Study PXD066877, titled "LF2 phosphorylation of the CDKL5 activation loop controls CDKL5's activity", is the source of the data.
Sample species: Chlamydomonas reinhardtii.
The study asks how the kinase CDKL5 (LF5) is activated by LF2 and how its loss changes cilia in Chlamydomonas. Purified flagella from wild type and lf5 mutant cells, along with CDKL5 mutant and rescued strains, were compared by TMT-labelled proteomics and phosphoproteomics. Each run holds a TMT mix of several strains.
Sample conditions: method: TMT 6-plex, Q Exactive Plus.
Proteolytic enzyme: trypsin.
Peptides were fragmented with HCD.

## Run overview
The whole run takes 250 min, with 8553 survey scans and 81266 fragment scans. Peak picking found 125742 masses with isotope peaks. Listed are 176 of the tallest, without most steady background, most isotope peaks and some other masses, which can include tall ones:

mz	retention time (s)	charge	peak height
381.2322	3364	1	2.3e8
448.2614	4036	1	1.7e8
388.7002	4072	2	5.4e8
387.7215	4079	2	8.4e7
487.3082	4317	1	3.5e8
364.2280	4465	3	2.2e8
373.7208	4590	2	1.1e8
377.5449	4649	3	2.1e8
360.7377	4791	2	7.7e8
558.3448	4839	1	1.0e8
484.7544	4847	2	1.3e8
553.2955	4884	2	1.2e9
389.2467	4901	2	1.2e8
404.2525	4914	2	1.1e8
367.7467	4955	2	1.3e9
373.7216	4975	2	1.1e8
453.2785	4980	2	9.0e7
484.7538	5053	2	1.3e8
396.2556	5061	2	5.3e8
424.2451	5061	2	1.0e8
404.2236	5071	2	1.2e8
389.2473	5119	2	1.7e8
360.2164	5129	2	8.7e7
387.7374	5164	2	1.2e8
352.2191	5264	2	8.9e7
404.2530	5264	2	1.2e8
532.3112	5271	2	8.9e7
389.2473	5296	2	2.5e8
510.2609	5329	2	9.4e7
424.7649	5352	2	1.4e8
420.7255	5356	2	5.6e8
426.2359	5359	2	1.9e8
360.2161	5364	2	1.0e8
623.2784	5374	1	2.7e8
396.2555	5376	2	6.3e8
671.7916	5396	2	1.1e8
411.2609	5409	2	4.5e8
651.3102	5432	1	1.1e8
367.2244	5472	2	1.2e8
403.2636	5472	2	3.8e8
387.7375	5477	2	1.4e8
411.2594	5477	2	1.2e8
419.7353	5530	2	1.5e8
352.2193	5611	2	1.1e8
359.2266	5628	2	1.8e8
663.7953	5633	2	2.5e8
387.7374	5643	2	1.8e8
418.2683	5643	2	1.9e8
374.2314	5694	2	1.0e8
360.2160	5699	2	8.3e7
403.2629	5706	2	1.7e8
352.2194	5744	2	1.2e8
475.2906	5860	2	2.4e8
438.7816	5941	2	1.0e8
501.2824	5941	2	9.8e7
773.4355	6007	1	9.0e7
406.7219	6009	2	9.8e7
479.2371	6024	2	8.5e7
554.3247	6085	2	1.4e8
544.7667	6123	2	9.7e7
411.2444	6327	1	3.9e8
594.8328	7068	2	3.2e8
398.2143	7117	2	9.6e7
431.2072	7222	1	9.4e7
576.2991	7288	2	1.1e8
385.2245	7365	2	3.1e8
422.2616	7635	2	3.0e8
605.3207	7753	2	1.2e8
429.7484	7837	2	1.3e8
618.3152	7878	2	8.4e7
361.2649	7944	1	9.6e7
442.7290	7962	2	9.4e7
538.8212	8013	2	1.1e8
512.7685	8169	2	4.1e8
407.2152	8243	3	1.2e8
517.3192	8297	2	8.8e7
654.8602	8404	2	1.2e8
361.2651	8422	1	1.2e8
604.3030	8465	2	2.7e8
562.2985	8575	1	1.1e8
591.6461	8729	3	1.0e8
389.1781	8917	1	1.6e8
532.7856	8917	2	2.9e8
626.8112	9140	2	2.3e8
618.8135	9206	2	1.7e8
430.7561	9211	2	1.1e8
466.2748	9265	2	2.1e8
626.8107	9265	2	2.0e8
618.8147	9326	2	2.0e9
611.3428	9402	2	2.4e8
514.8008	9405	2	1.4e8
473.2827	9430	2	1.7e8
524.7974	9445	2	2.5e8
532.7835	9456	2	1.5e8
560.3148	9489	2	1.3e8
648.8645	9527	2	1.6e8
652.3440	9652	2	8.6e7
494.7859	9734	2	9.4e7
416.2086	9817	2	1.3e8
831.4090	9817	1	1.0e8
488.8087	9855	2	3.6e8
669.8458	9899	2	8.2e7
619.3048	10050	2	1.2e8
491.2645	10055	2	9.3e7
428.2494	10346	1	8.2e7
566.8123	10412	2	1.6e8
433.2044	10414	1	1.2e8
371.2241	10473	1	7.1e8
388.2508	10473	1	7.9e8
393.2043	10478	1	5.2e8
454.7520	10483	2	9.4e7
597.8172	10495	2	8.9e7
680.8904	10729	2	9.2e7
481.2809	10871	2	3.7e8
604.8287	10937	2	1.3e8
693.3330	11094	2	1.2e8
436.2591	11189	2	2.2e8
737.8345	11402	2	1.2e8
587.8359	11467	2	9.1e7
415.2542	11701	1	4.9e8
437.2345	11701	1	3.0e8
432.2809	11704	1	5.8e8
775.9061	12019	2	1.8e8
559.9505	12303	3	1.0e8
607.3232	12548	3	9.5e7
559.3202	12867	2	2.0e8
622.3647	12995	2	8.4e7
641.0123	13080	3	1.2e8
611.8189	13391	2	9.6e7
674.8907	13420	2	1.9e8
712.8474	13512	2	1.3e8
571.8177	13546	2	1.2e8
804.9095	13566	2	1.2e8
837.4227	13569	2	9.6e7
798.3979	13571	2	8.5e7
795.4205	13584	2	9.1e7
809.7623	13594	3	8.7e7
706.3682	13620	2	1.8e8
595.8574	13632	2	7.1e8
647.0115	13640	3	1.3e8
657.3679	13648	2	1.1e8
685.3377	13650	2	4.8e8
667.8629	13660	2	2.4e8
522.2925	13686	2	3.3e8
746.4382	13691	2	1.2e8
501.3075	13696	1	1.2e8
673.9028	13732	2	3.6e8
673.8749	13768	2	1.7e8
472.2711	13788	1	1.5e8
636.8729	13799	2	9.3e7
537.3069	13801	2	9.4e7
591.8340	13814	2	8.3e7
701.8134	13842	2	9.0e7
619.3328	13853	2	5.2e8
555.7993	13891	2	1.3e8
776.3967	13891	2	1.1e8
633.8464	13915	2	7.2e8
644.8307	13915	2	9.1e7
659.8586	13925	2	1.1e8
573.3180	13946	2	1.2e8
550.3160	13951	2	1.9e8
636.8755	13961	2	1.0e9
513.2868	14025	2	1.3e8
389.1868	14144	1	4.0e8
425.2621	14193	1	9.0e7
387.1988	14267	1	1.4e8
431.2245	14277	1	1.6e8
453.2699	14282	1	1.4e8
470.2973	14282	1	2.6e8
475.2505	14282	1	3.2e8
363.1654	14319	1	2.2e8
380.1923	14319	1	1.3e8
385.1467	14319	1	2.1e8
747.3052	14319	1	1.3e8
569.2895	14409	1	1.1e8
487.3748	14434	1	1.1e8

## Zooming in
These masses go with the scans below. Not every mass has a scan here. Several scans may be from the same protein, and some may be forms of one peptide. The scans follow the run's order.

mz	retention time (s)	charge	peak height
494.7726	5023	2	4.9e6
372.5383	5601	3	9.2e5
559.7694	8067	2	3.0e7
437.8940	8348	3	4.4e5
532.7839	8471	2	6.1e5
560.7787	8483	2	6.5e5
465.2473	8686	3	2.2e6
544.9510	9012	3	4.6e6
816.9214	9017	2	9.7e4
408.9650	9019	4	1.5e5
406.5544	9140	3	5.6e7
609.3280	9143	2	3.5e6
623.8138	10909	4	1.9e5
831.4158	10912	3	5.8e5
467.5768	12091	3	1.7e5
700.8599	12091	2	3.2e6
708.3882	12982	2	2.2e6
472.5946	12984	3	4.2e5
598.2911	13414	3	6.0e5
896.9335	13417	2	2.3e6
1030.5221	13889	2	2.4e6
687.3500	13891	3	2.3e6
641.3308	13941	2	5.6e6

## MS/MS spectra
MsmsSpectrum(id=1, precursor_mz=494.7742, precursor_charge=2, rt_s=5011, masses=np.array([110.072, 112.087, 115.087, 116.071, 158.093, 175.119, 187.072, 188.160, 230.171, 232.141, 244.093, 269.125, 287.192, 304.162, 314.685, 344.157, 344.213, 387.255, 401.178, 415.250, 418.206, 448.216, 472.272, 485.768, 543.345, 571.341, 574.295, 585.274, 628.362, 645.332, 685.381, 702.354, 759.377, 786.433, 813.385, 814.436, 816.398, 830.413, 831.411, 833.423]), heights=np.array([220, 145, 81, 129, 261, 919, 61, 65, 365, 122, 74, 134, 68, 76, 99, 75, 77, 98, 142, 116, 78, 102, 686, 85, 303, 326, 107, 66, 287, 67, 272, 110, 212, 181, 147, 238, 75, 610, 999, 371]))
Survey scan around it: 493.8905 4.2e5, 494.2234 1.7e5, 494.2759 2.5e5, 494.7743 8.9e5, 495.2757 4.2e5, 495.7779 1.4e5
Possible peptides:
1) [+229.1629]-GGAGVGGER - strong, 95%
Peak annotations:
m/z 175.119: y1
m/z 472.272: b4
m/z 230.171: tag ion
m/z 571.341: b5
m/z 543.345: a5
m/z 628.362: b6
m/z 685.381: b7
m/z 158.093: y1-NH3
m/z 112.087: Imm-R-NH3
m/z 401.178: y4-NH3
m/z 415.250: b3
m/z 702.354: y8
m/z 574.295: y6
m/z 387.255: a3
m/z 485.768: parent-H2O++
m/z 418.206: y4
m/z 344.213: b2
m/z 304.162: y2
m/z 344.157: y3-NH3
m/z 244.093: int(GGE)
m/z 287.192: b1
m/z 645.332: y7
m/z 187.072: int(GE)

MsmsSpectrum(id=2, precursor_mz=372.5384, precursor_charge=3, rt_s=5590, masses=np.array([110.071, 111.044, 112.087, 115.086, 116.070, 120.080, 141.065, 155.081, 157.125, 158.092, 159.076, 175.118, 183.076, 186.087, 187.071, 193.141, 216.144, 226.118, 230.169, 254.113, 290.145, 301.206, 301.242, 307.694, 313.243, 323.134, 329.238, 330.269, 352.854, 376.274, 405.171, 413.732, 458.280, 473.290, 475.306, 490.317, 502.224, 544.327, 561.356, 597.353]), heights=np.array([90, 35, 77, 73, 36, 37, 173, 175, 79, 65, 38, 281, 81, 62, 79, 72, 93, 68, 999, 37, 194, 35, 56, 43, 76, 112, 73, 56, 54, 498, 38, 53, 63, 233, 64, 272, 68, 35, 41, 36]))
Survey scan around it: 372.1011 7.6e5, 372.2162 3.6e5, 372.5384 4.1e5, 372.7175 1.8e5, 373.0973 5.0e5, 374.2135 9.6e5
Possible peptides:
1) [+229.1629]-VERPDDR - very strong, 99%
Peak annotations:
m/z 230.169: tag ion
m/z 175.118: y1
m/z 290.145: y2
m/z 112.087: Imm-R-NH3
m/z 329.238: b1
m/z 502.224: y4
m/z 158.092: y1-NH3
m/z 458.280: b2
m/z 301.242: a1
m/z 413.732: b5++
m/z 307.694: b3++
m/z 405.171: y3
m/z 597.353: b3-NH3

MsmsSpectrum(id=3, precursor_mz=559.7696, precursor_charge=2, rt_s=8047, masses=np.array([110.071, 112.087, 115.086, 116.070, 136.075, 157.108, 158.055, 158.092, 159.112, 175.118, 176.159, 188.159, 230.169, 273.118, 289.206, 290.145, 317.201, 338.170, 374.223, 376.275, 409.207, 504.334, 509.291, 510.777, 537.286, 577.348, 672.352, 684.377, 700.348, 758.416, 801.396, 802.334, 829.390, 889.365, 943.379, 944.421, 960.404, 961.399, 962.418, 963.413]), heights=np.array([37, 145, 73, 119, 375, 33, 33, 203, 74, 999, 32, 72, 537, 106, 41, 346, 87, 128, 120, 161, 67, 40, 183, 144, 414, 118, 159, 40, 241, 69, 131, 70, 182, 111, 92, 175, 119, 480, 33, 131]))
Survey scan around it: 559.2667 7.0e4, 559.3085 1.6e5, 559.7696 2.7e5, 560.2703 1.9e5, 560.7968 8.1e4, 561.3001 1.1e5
Possible peptides:
1) [+229.1629]-SGYYEDR - very strong, 99%
Peak annotations:
m/z 175.118: y1
m/z 230.169: tag ion
m/z 537.286: b3
m/z 136.075: Imm-Y
m/z 290.145: y2
m/z 700.348: b4
m/z 158.092: y1-NH3
m/z 509.291: a3
m/z 829.390: b5
m/z 944.421: b6
m/z 672.352: a4
m/z 112.087: Imm-R-NH3
m/z 801.396: a5
m/z 374.223: b2
m/z 273.118: y2-NH3
m/z 317.201: b1
m/z 802.334: y6
m/z 289.206: a1
m/z 157.108: y1-H2O

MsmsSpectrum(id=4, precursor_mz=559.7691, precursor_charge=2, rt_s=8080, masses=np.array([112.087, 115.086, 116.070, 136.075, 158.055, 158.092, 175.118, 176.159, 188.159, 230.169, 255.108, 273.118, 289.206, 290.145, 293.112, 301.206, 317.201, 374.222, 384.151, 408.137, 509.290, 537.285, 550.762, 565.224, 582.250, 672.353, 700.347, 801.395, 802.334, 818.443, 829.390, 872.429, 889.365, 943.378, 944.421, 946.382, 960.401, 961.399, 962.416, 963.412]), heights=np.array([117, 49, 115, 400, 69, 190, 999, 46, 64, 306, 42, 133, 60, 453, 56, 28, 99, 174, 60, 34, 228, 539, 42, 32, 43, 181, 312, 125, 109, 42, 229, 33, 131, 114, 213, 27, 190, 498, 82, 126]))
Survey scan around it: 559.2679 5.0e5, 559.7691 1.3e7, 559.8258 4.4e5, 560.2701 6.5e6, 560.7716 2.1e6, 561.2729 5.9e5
Same precursor as scan 3. Recurring here: that scan's b2, b3, b4, b5, b6, y1, y2 and y6.
Possible peptides:
1) [+229.1629]-SGYYEDR - very strong, 99%
Peak annotations:
m/z 175.118: y1
m/z 537.285: b3
m/z 290.145: y2
m/z 136.075: Imm-Y
m/z 700.347: b4
m/z 230.169: tag ion
m/z 829.390: b5
m/z 509.290: a3
m/z 944.421: b6
m/z 158.092: y1-NH3
m/z 672.353: a4
m/z 374.222: b2
m/z 273.118: y2-NH3
m/z 801.395: a5
m/z 112.087: Imm-R-NH3
m/z 802.334: y6
m/z 317.201: b1
m/z 289.206: a1
m/z 384.151: int(GYY)
m/z 293.112: int(YE)
m/z 582.250: y4
m/z 550.762: parent-H2O++
m/z 408.137: int(YED)
m/z 565.224: y4-NH3

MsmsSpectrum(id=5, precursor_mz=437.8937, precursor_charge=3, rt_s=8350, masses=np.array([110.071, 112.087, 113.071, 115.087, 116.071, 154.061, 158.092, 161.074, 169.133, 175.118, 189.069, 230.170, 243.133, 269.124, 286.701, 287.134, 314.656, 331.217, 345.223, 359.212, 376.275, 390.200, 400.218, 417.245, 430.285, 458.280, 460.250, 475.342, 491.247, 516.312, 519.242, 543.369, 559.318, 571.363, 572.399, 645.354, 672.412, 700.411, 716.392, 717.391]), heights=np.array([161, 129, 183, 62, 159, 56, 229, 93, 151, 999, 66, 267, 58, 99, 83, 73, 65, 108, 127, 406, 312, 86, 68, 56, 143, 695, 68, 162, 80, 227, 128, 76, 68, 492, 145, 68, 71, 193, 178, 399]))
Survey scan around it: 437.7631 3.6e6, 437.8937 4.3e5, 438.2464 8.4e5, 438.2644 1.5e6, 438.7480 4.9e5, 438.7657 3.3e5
Possible peptides:
1) [+229.1629]-C[+57.0215]EHPVDLGR - strong, 85%
Peak annotations:
m/z 175.118: y1
m/z 230.170: tag ion
m/z 158.092: y1-NH3
m/z 110.071: Imm-H
m/z 112.087: Imm-R-NH3
m/z 519.242: b2
m/z 345.223: y3
m/z 390.200: b1
m/z 491.247: a2
m/z 460.250: y4
m/z 559.318: y5

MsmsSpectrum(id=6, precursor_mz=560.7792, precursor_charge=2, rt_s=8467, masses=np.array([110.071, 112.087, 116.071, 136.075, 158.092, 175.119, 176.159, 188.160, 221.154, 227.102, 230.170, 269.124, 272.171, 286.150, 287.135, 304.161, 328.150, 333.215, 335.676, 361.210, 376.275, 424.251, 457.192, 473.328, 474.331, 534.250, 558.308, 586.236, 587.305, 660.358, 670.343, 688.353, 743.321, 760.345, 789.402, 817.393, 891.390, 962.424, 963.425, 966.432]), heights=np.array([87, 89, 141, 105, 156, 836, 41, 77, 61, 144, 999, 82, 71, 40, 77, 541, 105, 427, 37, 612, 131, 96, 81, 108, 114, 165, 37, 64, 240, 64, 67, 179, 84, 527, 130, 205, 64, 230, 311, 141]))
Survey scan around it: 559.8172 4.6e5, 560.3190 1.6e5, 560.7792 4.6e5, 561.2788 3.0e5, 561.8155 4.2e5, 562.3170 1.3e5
Possible peptides:
1) [+229.1629]-MPETEER - moderate, 70%
Peak annotations:
m/z 230.170: tag ion
m/z 175.119: y1
m/z 361.210: b1
m/z 304.161: y2
m/z 760.345: y6
m/z 333.215: a1
m/z 587.305: b3
m/z 817.393: b5
m/z 688.353: b4
m/z 534.250: y4
m/z 158.092: y1-NH3
m/z 227.102: int(PE)
m/z 789.402: a5
m/z 328.150: int(PET)
m/z 112.087: Imm-R-NH3
m/z 743.321: y6-NH3
m/z 457.192: int(PETE)
m/z 287.135: y2-NH3
m/z 670.343: b4-H2O
m/z 660.358: a4
m/z 586.236: int(PETEE)
m/z 286.150: y2-H2O

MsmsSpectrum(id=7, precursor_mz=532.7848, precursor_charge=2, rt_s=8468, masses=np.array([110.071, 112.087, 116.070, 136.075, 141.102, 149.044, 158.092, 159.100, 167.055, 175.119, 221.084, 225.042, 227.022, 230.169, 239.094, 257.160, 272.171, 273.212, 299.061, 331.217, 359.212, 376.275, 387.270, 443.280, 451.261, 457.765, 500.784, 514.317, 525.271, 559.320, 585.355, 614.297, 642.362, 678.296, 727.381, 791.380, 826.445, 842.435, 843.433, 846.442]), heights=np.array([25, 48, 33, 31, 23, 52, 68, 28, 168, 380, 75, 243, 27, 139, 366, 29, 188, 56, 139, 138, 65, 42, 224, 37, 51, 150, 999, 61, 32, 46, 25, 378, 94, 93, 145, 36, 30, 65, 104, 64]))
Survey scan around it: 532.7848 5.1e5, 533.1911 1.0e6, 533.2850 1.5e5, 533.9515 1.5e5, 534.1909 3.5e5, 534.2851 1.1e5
Possible peptides:
1) [+229.1629]-EM[+15.9949]GDLVR - strong, 85%
Peak annotations:
m/z 500.784: parent-CH4SO++
m/z 175.119: y1
m/z 614.297: b4-CH4SO
m/z 387.270: y3
m/z 727.381: b5-CH4SO
m/z 230.169: tag ion
m/z 331.217: a1
m/z 678.296: b4
m/z 158.092: y1-NH3
m/z 359.212: b1
m/z 112.087: Imm-R-NH3
m/z 559.320: y5
m/z 791.380: b5
m/z 826.445: b6-CH4SO
m/z 257.160: y2-NH3

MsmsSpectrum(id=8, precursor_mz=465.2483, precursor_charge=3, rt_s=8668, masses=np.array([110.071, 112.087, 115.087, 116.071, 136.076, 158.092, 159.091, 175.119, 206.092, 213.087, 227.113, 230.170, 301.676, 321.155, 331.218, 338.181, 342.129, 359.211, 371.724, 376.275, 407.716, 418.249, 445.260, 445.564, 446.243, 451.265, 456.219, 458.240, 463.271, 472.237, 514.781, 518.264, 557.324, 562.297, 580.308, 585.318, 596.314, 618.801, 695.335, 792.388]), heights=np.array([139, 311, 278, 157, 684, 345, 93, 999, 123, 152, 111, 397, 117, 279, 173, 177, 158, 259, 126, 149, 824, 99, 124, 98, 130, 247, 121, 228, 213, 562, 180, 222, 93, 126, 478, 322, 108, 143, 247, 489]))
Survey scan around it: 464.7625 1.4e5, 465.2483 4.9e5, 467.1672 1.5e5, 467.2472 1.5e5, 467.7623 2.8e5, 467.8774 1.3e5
Possible peptides:
1) [+229.1629]-ESRPDEIYR - very strong, 99%
Peak annotations:
m/z 175.119: y1
m/z 407.716: b5++
m/z 136.076: Imm-Y
m/z 472.237: b6++
m/z 792.388: y6
m/z 580.308: y4
m/z 230.170: tag ion
m/z 158.092: y1-NH3
m/z 585.318: b3-NH3
m/z 112.087: Imm-R-NH3
m/z 321.155: y2-NH3
m/z 359.211: b1
m/z 451.265: y3
m/z 695.335: y5
m/z 518.264: y8++
m/z 338.181: y2
m/z 331.218: a1
m/z 342.129: int(PDE)
m/z 213.087: int(PD)
m/z 446.243: b2
m/z 562.297: y4-H2O
m/z 456.219: int(SRPD)
m/z 301.676: b3++
m/z 418.249: a2

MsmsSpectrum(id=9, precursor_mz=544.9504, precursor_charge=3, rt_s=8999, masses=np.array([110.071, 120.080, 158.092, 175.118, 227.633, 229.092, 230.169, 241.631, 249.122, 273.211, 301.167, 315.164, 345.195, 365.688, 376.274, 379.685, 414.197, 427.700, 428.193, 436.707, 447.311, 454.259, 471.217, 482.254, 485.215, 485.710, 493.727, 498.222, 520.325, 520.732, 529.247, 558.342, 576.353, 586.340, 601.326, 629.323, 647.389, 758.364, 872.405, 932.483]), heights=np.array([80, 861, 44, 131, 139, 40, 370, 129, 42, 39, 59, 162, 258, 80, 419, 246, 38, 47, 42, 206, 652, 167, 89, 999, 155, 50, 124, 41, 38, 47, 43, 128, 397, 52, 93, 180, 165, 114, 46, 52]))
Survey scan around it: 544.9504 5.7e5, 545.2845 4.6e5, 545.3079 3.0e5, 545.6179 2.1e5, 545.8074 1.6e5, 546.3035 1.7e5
Possible peptides:
1) [+229.1629]-DHFENNAEAK[+229.1629] - very strong, 99%
Peak annotations:
m/z 482.254: b2
m/z 120.080: Imm-F
m/z 447.311: y2
m/z 376.274: y1
m/z 576.353: y3
m/z 230.169: tag ion
m/z 345.195: b1
m/z 379.685: b4++
m/z 436.707: b5++
m/z 629.323: b3
m/z 454.259: a2
m/z 647.389: y4
m/z 315.164: b3++
m/z 485.215: b6-NH3++
m/z 241.631: b2++
m/z 558.342: y3-H2O
m/z 493.727: b6++
m/z 758.364: b4
m/z 601.326: a3
m/z 110.071: Imm-H
m/z 520.732: b7-NH3++
m/z 427.700: b5-H2O++
m/z 872.405: b5
m/z 529.247: b7++
m/z 428.193: b5-NH3++
m/z 229.092: int(NN)

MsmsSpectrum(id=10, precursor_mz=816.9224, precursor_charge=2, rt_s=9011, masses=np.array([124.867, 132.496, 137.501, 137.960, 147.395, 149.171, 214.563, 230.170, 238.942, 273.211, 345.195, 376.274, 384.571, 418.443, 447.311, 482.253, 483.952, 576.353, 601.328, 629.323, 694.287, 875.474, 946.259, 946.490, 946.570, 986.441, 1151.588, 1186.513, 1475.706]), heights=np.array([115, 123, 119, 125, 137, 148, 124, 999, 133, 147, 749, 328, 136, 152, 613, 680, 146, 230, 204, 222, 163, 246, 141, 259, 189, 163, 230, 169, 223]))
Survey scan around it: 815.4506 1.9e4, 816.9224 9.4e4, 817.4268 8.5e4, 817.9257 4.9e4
Same neutral mass as scan 9, at another charge and at about the same time. Recurring here: that scan's b1, b2, b3, y1, y2 and y3.
Possible peptides:
1) [+229.1629]-DHFENNAEAK[+229.1629] - very strong, 99%
Peak annotations:
m/z 230.170: tag ion
m/z 345.195: b1
m/z 482.253: b2
m/z 447.311: y2
m/z 376.274: y1
m/z 875.474: y6
m/z 576.353: y3
m/z 1151.588: y8
m/z 629.323: b3
m/z 601.328: a3
m/z 986.441: b6

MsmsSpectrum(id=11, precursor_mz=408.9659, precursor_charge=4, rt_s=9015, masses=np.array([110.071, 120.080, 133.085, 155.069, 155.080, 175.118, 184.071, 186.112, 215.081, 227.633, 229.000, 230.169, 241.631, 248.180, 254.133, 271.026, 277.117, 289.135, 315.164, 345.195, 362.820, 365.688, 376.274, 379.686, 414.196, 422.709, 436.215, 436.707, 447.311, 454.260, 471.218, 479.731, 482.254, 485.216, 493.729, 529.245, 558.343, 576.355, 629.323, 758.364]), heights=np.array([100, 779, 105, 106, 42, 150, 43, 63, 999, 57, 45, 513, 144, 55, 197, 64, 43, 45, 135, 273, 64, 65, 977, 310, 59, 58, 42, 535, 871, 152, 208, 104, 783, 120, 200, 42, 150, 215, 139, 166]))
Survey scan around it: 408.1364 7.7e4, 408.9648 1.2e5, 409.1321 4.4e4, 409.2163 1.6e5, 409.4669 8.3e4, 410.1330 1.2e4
The same neutral mass as scan 10, at another charge and at about the same time. Shared peaks include scan 10's b1, b2, b3, y1, y2 and y3.
Possible peptides:
1) [+229.1629]-DHFENNAEAK[+229.1629] - very strong, 99%
Peak annotations:
m/z 376.274: y1
m/z 447.311: y2
m/z 482.254: b2
m/z 120.080: Imm-F
m/z 436.707: b5++
m/z 230.169: tag ion
m/z 379.686: b4++
m/z 345.195: b1
m/z 576.355: y3
m/z 493.729: b6++
m/z 758.364: b4
m/z 454.260: a2
m/z 558.343: y3-H2O
m/z 241.631: b2++
m/z 629.323: b3
m/z 315.164: b3++
m/z 485.216: b6-NH3++
m/z 110.071: Imm-H
m/z 277.117: int(FE)
m/z 529.245: b7++

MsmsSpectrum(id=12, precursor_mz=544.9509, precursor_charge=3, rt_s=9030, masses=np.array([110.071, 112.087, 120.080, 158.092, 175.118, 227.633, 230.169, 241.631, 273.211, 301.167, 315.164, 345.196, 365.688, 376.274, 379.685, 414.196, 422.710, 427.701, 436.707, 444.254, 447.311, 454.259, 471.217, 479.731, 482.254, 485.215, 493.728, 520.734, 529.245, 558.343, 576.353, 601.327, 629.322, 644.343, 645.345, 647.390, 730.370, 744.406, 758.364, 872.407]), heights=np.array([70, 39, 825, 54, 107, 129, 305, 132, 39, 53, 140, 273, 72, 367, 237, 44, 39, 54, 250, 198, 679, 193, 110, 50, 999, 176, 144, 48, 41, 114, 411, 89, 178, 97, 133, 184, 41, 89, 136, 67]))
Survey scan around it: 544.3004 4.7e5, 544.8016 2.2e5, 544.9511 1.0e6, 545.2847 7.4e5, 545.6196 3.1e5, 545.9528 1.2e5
The same neutral mass as scan 10, at another charge and at about the same time. The peaks in common include that scan's b1, b2, b3, y1, y2 and y3.
Possible peptides:
1) [+229.1629]-DHFENNAEAK[+229.1629] - very strong, 99%
Peak annotations:
m/z 482.254: b2
m/z 120.080: Imm-F
m/z 447.311: y2
m/z 576.353: y3
m/z 376.274: y1
m/z 230.169: tag ion
m/z 345.196: b1
m/z 436.707: b5++
m/z 379.685: b4++
m/z 454.259: a2
m/z 647.390: y4
m/z 629.322: b3
m/z 485.215: b6-NH3++
m/z 493.728: b6++
m/z 315.164: b3++
m/z 758.364: b4
m/z 241.631: b2++
m/z 558.343: y3-H2O
m/z 601.327: a3
m/z 744.406: y5-NH3
m/z 110.071: Imm-H
m/z 872.407: b5
m/z 427.701: b5-H2O++
m/z 520.734: b7-NH3++
m/z 730.370: a4
m/z 529.245: b7++

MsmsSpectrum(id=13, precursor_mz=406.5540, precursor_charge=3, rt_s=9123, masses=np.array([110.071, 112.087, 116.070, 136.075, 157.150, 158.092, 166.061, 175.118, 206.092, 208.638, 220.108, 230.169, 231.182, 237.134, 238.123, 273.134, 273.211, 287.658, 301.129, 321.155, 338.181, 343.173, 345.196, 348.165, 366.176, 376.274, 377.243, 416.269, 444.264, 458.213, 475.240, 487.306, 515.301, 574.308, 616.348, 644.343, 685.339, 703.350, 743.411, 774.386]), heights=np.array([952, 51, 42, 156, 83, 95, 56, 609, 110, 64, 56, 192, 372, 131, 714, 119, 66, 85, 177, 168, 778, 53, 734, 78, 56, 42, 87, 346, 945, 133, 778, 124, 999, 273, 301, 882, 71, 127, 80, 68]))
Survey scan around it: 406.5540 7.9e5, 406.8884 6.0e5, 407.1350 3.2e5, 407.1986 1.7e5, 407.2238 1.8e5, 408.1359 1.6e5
Possible peptides:
1) [+229.1629]-DVAEVHYR - very strong, 99%
Peak annotations:
m/z 515.301: b3
m/z 110.071: Imm-H
m/z 444.264: b2
m/z 644.343: b4
m/z 338.181: y2
m/z 475.240: y3
m/z 345.196: b1
m/z 238.123: y3++
m/z 175.118: y1
m/z 416.269: a2
m/z 616.348: a4
m/z 574.308: y4
m/z 230.169: tag ion
m/z 301.129: int(HY)
m/z 321.155: y2-NH3
m/z 136.075: Imm-Y
m/z 458.213: y3-NH3
m/z 237.134: int(VH)
m/z 703.350: y5
m/z 487.306: a3
m/z 273.134: int(HY-CO)
m/z 158.092: y1-NH3
m/z 287.658: y4++
m/z 743.411: b5
m/z 348.165: int(EVH-H2O)
m/z 685.339: y5-H2O
m/z 774.386: y6
m/z 366.176: int(EVH)
m/z 343.173: y5-H2O++
m/z 112.087: Imm-R-NH3

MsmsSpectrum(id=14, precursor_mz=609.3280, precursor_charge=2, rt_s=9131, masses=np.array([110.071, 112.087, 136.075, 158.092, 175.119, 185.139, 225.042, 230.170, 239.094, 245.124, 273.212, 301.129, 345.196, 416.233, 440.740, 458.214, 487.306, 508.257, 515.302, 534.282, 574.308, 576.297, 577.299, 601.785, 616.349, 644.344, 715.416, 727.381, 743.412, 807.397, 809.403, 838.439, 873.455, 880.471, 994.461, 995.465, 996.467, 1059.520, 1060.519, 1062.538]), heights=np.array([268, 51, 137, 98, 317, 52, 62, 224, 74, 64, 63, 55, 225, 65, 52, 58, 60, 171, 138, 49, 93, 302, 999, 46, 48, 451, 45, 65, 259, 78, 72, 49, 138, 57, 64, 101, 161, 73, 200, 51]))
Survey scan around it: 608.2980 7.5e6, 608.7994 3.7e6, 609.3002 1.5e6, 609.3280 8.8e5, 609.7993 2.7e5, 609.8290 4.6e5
Same neutral mass as scan 13, in a different charge state and at about the same time. Shared peaks include that scan's b1, b3, b4, b5, y1 and y4.
Possible peptides:
1) [+229.1629]-DVAEVHYR - very strong, 98%
Peak annotations:
m/z 644.344: b4
m/z 175.119: y1
m/z 110.071: Imm-H
m/z 743.412: b5
m/z 345.196: b1
m/z 230.170: tag ion
m/z 515.302: b3
m/z 873.455: y7
m/z 136.075: Imm-Y
m/z 158.092: y1-NH3
m/z 574.308: y4
m/z 487.306: a3
m/z 458.214: y3-NH3
m/z 880.471: b6
m/z 301.129: int(HY)
m/z 440.740: b6++
m/z 112.087: Imm-R-NH3
m/z 616.349: a4
m/z 715.416: a5

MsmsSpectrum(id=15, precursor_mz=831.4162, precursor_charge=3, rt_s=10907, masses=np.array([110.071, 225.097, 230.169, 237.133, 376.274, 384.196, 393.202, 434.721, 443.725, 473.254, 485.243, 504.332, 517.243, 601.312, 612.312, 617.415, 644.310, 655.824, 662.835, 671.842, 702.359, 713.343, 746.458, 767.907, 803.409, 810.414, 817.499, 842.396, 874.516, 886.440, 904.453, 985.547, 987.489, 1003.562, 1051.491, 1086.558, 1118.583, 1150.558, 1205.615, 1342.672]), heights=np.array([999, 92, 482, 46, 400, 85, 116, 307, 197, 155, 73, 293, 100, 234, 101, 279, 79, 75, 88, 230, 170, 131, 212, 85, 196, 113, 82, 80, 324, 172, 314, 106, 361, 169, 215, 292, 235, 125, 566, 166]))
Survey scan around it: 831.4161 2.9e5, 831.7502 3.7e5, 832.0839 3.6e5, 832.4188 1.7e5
Possible peptides:
1) [+229.1629]-GGEQTTTM[+15.9949]VHSDEGAELQK[+229.1629] - very strong, 99%
Peak annotations:
m/z 110.071: Imm-H
m/z 1205.615: y9
m/z 230.169: tag ion
m/z 376.274: y1
m/z 987.489: b8-CH4SO
m/z 874.516: y6
m/z 904.453: b7
m/z 504.332: y2
m/z 1086.558: b9-CH4SO
m/z 617.415: y3
m/z 1118.583: y8
m/z 601.312: b4
m/z 671.842: y10++
m/z 1051.491: b8
m/z 746.458: y4
m/z 803.409: b6
m/z 886.440: b7-H2O
m/z 702.359: b5
m/z 1003.562: y7
m/z 1342.672: y10
m/z 473.254: b3
m/z 1150.558: b9
m/z 985.547: y7-H2O
m/z 225.097: int(HS)
m/z 662.835: y10-H2O++
m/z 817.499: y5
m/z 644.310: b10++
m/z 237.133: int(VH)

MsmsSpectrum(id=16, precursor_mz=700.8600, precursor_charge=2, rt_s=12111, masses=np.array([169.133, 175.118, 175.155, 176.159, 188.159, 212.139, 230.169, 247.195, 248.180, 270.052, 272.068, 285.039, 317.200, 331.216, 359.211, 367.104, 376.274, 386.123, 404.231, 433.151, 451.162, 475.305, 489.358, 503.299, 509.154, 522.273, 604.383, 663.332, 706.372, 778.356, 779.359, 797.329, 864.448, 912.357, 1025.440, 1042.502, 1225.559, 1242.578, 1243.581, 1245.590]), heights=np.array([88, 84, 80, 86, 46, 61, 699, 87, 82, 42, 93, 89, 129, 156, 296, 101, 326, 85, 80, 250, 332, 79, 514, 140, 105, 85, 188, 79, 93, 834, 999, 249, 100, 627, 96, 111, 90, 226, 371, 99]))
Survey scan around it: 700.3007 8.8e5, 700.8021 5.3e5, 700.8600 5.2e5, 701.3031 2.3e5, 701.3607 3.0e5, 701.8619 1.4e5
Possible peptides:
1) [+229.1629]-EYC[+57.0215]DDIK[+229.1629] - very strong, 99%
Peak annotations:
m/z 230.169: tag ion
m/z 912.357: b5
m/z 489.358: y2
m/z 376.274: y1
m/z 359.211: b1
m/z 797.329: b4
m/z 604.383: y3
m/z 331.216: a1
m/z 1042.502: y6
m/z 1025.440: b6
m/z 522.273: b2

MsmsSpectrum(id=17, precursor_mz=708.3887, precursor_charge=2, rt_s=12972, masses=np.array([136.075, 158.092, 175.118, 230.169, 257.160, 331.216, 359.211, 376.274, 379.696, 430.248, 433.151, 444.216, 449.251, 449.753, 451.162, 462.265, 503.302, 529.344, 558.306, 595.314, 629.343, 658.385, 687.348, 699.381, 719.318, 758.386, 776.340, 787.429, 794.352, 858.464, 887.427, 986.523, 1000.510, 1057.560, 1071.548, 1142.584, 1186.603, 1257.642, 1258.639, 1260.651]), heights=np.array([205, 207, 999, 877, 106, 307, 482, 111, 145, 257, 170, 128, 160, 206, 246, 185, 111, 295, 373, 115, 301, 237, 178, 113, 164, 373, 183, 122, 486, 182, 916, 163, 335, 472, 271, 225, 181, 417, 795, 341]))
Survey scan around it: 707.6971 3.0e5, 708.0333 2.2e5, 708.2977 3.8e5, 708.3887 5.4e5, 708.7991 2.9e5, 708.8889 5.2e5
Possible peptides:
1) [+229.1629]-EAQAEELAAVR - very strong, 99%
Peak annotations:
m/z 175.118: y1
m/z 887.427: b6
m/z 230.169: tag ion
m/z 359.211: b1
m/z 1057.560: y10
m/z 758.386: b5
m/z 558.306: b3
m/z 1000.510: b7
m/z 331.216: a1
m/z 629.343: b4
m/z 529.344: y5
m/z 1071.548: b8
m/z 430.248: b2
m/z 658.385: y6
m/z 1142.584: b9
m/z 158.092: y1-NH3
m/z 858.464: y8
m/z 986.523: y9
m/z 787.429: y7
m/z 699.381: parent-H2O++
m/z 257.160: y2-NH3

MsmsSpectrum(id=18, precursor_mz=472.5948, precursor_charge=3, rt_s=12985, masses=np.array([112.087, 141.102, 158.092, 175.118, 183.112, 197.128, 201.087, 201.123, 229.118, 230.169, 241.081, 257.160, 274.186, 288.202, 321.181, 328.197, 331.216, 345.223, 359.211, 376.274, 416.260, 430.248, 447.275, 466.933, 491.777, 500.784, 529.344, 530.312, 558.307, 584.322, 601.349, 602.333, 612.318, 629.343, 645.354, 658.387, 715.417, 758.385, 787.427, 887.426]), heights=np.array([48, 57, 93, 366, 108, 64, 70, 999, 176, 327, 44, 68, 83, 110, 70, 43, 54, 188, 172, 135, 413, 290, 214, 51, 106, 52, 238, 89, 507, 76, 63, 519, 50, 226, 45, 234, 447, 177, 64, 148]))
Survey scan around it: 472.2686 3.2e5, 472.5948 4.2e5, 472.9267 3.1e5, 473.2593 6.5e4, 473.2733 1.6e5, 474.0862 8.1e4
Same neutral mass as scan 17, in a different charge state and at about the same time. The peaks in common include scan 17's b3, b4, b5, b6, y1, y5, y6 and y7.
Possible peptides:
1) [+229.1629]-EAQAEELAAVR - very strong, 99%
Peak annotations:
m/z 558.307: b3
m/z 416.260: y4
m/z 175.118: y1
m/z 230.169: tag ion
m/z 430.248: b2
m/z 529.344: y5
m/z 658.387: y6
m/z 629.343: b4
m/z 345.223: y3
m/z 758.385: b5
m/z 359.211: b1
m/z 887.426: b6
m/z 158.092: y1-NH3
m/z 530.312: a3
m/z 274.186: y2
m/z 201.087: int(AE)
m/z 321.181: y6-NH3++
m/z 257.160: y2-NH3
m/z 787.427: y7
m/z 601.349: a4
m/z 331.216: a1
m/z 612.318: b4-NH3
m/z 112.087: Imm-R-NH3
m/z 328.197: y3-NH3

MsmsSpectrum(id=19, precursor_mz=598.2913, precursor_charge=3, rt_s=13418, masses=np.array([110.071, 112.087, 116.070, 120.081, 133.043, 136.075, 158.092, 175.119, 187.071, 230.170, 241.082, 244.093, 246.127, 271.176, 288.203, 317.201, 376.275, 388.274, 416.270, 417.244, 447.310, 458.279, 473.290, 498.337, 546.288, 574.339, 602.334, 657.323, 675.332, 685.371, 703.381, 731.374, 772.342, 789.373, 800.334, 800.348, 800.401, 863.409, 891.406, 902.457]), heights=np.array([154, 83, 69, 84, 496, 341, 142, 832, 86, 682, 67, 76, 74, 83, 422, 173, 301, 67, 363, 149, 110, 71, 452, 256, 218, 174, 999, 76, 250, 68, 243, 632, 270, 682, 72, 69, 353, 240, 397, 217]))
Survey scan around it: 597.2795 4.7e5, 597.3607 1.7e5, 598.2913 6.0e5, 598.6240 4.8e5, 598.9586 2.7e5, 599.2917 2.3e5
Possible peptides:
1) [+229.1629]-SVGEEC[+57.0215]INEEELR - very strong, 99%
Peak annotations:
m/z 602.334: b4
m/z 175.119: y1
m/z 789.373: y6
m/z 230.170: tag ion
m/z 731.374: b5
m/z 133.043: Imm-C(cam)
m/z 473.290: b3
m/z 288.203: y2
m/z 891.406: b6
m/z 416.270: b2
m/z 772.342: y6-NH3
m/z 675.332: y5
m/z 703.381: a5
m/z 863.409: a6
m/z 546.288: y4
m/z 902.457: y7
m/z 574.339: a4
m/z 317.201: b1
m/z 417.244: y3
m/z 158.092: y1-NH3
m/z 187.071: int(GE)
m/z 112.087: Imm-R-NH3
m/z 271.176: y2-NH3
m/z 657.323: y5-H2O
m/z 244.093: int(NE)
m/z 388.274: a2

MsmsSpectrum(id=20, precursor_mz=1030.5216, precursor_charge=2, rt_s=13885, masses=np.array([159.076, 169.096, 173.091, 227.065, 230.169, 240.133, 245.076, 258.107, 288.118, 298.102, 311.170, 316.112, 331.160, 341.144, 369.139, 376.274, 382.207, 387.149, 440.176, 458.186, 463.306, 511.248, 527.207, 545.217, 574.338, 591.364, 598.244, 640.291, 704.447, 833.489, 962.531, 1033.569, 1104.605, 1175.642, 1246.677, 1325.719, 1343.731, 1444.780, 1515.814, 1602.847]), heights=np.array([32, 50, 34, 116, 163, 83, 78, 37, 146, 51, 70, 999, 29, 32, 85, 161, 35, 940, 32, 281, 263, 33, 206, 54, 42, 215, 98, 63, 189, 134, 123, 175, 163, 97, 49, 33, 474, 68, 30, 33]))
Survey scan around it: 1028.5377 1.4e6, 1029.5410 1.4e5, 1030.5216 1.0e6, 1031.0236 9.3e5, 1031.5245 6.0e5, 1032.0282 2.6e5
Possible peptides:
1) [+42.0106]-SDAAASATPAAAAEELQSK[+229.1629] - very strong, 99%
Peak annotations:
m/z 316.112: b3
m/z 387.149: b4
m/z 1343.731: y11
m/z 458.186: b5
m/z 463.306: y2
m/z 591.364: y3
m/z 527.207: b6-H2O
m/z 704.447: y4
m/z 1033.569: y7
m/z 230.169: tag ion
m/z 1104.605: y8
m/z 376.274: y1
m/z 288.118: a3
m/z 833.489: y5
m/z 962.531: y6
m/z 227.065: b2-H2O
m/z 598.244: b7-H2O
m/z 1175.642: y9
m/z 369.139: b4-H2O
m/z 240.133: int(PAA)
m/z 245.076: b2
m/z 311.170: int(PAAA)
m/z 1444.780: y12
m/z 545.217: b6
m/z 298.102: b3-H2O
m/z 169.096: int(PA)
m/z 1246.677: y10
m/z 574.338: y3-NH3
m/z 258.107: int(DAA)
m/z 382.207: int(PAAAA)
m/z 173.091: int(AT)
m/z 511.248: int(PAAAAE)
m/z 1602.847: y14
m/z 1325.719: y11-H2O
m/z 159.076: int(AS)
m/z 440.176: b5-H2O
m/z 1515.814: y13
m/z 331.160: int(ASAT)

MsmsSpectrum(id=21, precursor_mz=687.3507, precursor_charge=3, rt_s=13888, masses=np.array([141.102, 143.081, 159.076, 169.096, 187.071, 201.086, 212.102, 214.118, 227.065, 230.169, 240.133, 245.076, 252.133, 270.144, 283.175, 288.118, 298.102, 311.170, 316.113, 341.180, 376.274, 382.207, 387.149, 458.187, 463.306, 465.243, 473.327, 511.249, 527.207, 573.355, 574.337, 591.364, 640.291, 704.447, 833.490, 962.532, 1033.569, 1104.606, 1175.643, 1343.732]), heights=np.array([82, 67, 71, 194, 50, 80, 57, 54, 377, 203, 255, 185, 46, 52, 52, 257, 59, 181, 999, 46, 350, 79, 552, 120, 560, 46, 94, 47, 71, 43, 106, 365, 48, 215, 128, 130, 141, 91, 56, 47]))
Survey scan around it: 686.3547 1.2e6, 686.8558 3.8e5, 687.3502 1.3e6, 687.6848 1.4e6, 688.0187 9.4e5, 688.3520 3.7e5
Same neutral mass as scan 20, in a different charge state and at about the same time. Shared peaks include that scan's y3, y4, y5, y6, y7, y8, y9 and y11.
Possible peptides:
1) [+42.0106]-SDAAASATPAAAAEELQSK[+229.1629] - very strong, 99%
Peak annotations:
m/z 316.113: b3
m/z 463.306: y2
m/z 387.149: b4
m/z 227.065: b2-H2O
m/z 591.364: y3
m/z 376.274: y1
m/z 288.118: a3
m/z 240.133: int(PAA)
m/z 704.447: y4
m/z 230.169: tag ion
m/z 169.096: int(PA)
m/z 245.076: b2
m/z 311.170: int(PAAA)
m/z 1033.569: y7
m/z 962.532: y6
m/z 833.490: y5
m/z 458.187: b5
m/z 574.337: y3-NH3
m/z 1104.606: y8
m/z 141.102: int(PA-CO)
m/z 201.086: int(AE)
m/z 382.207: int(PAAAA)
m/z 159.076: int(AS)
m/z 527.207: b6-H2O
m/z 143.081: int(AA)
m/z 298.102: b3-H2O
m/z 1175.643: y9
m/z 214.118: int(AAA)
m/z 270.144: int(ATP)
m/z 187.071: int(DA)
m/z 511.249: int(PAAAAE)
m/z 1343.732: y11
m/z 341.180: int(ATPA)
m/z 252.133: int(ATP-H2O)
m/z 573.355: y3-H2O

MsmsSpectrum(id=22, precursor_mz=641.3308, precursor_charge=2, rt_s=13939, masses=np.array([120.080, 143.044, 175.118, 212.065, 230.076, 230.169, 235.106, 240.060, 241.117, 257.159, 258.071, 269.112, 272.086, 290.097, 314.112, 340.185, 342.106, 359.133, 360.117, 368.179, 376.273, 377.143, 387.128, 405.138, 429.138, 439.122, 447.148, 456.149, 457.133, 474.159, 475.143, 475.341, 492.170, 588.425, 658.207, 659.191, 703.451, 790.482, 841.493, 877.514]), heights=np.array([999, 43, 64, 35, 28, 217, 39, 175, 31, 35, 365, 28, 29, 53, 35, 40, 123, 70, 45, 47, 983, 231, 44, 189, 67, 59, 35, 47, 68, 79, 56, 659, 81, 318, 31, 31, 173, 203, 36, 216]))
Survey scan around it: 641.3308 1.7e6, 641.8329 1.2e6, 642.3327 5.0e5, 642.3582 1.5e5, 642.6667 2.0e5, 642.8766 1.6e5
Possible peptides: not identified

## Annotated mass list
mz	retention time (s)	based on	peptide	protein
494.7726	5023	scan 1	[+229.1629]-GGAGVGGER	CobW C-terminal domain-containing protein (A0A2K3E861)
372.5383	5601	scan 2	[+229.1629]-VERPDDR	Uncharacterized protein (A8IDF2)
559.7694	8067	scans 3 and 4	[+229.1629]-SGYYEDR	GLN1
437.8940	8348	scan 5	[+229.1629]-C[+57.0215]EHPVDLGR	CobW C-terminal domain-containing protein (A0A2K3E861)
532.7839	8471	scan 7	[+229.1629]-EM[+15.9949]GDLVR	Protein kinase domain-containing protein (A0A2K3E755)
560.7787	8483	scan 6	[+229.1629]-MPETEER (uncertain)	Uncharacterized protein (A8IDF2), if the peptide is right
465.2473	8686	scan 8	[+229.1629]-ESRPDEIYR	CobW C-terminal domain-containing protein (A0A2K3E861)
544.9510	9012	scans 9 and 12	[+229.1629]-DHFENNAEAK[+229.1629]	tyrosine--tRNA ligase (A0A2K3DVA7)
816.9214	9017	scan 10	[+229.1629]-DHFENNAEAK[+229.1629]	tyrosine--tRNA ligase (A0A2K3DVA7)
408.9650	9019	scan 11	[+229.1629]-DHFENNAEAK[+229.1629]	tyrosine--tRNA ligase (A0A2K3DVA7)
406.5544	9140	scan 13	[+229.1629]-DVAEVHYR	GLN1
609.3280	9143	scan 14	[+229.1629]-DVAEVHYR	GLN1
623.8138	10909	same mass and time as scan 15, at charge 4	[+229.1629]-GGEQTTTM[+15.9949]VHSDEGAELQK[+229.1629]	Uncharacterized protein (A8IDF2)
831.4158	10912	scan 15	[+229.1629]-GGEQTTTM[+15.9949]VHSDEGAELQK[+229.1629]	Uncharacterized protein (A8IDF2)
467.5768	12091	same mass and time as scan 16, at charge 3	[+229.1629]-EYC[+57.0215]DDIK[+229.1629]	tyrosine--tRNA ligase (A0A2K3DVA7)
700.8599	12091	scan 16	[+229.1629]-EYC[+57.0215]DDIK[+229.1629]	tyrosine--tRNA ligase (A0A2K3DVA7)
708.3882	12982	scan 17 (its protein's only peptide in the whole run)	[+229.1629]-EAQAEELAAVR	Nucleotide exchange factor Fes1 domain-containing protein (A0A2K3DEQ0) (rests on one peptide)
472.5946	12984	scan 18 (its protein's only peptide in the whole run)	[+229.1629]-EAQAEELAAVR	Nucleotide exchange factor Fes1 domain-containing protein (A0A2K3DEQ0) (rests on one peptide)
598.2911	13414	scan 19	[+229.1629]-SVGEEC[+57.0215]INEEELR	tyrosine--tRNA ligase (A0A2K3DVA7)
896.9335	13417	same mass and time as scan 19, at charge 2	[+229.1629]-SVGEEC[+57.0215]INEEELR	tyrosine--tRNA ligase (A0A2K3DVA7)
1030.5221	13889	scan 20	[+42.0106]-SDAAASATPAAAAEELQSK[+229.1629]	tyrosine--tRNA ligase (A0A2K3DVA7)
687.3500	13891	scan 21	[+42.0106]-SDAAASATPAAAAEELQSK[+229.1629]	tyrosine--tRNA ligase (A0A2K3DVA7)
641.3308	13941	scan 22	unlabelled	-

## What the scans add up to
- Scans 1, 5 and 8: 3 peptides of CobW C-terminal domain-containing protein (CHLRE_01g052000v5, A0A2K3E861). These scans cover residues 271-279, 400-408 and 421-429 of its 495 residues.
- Scans 2 and 15: 2 peptides of Uncharacterized protein (CHLRE_03g180151v5, A8IDF2). These scans cover residues 41-66 of its 286 residues. Scan 6 may belong here too.
- Scans 3, 4, 13 and 14: 2 peptides of Glutamine synthetase cytosolic isozyme (GLN1, Q42688). These scans cover residues 197-204 and 354-360 of its 382 residues.
- Scans 9, 10, 11, 12, 16, 19, 20 and 21: 4 peptides of tyrosine--tRNA ligase (CHLRE_03g145727v5, A0A2K3DVA7). These scans cover residues 2-20, 51-63, 234-240 and 366-375 of its 388 residues.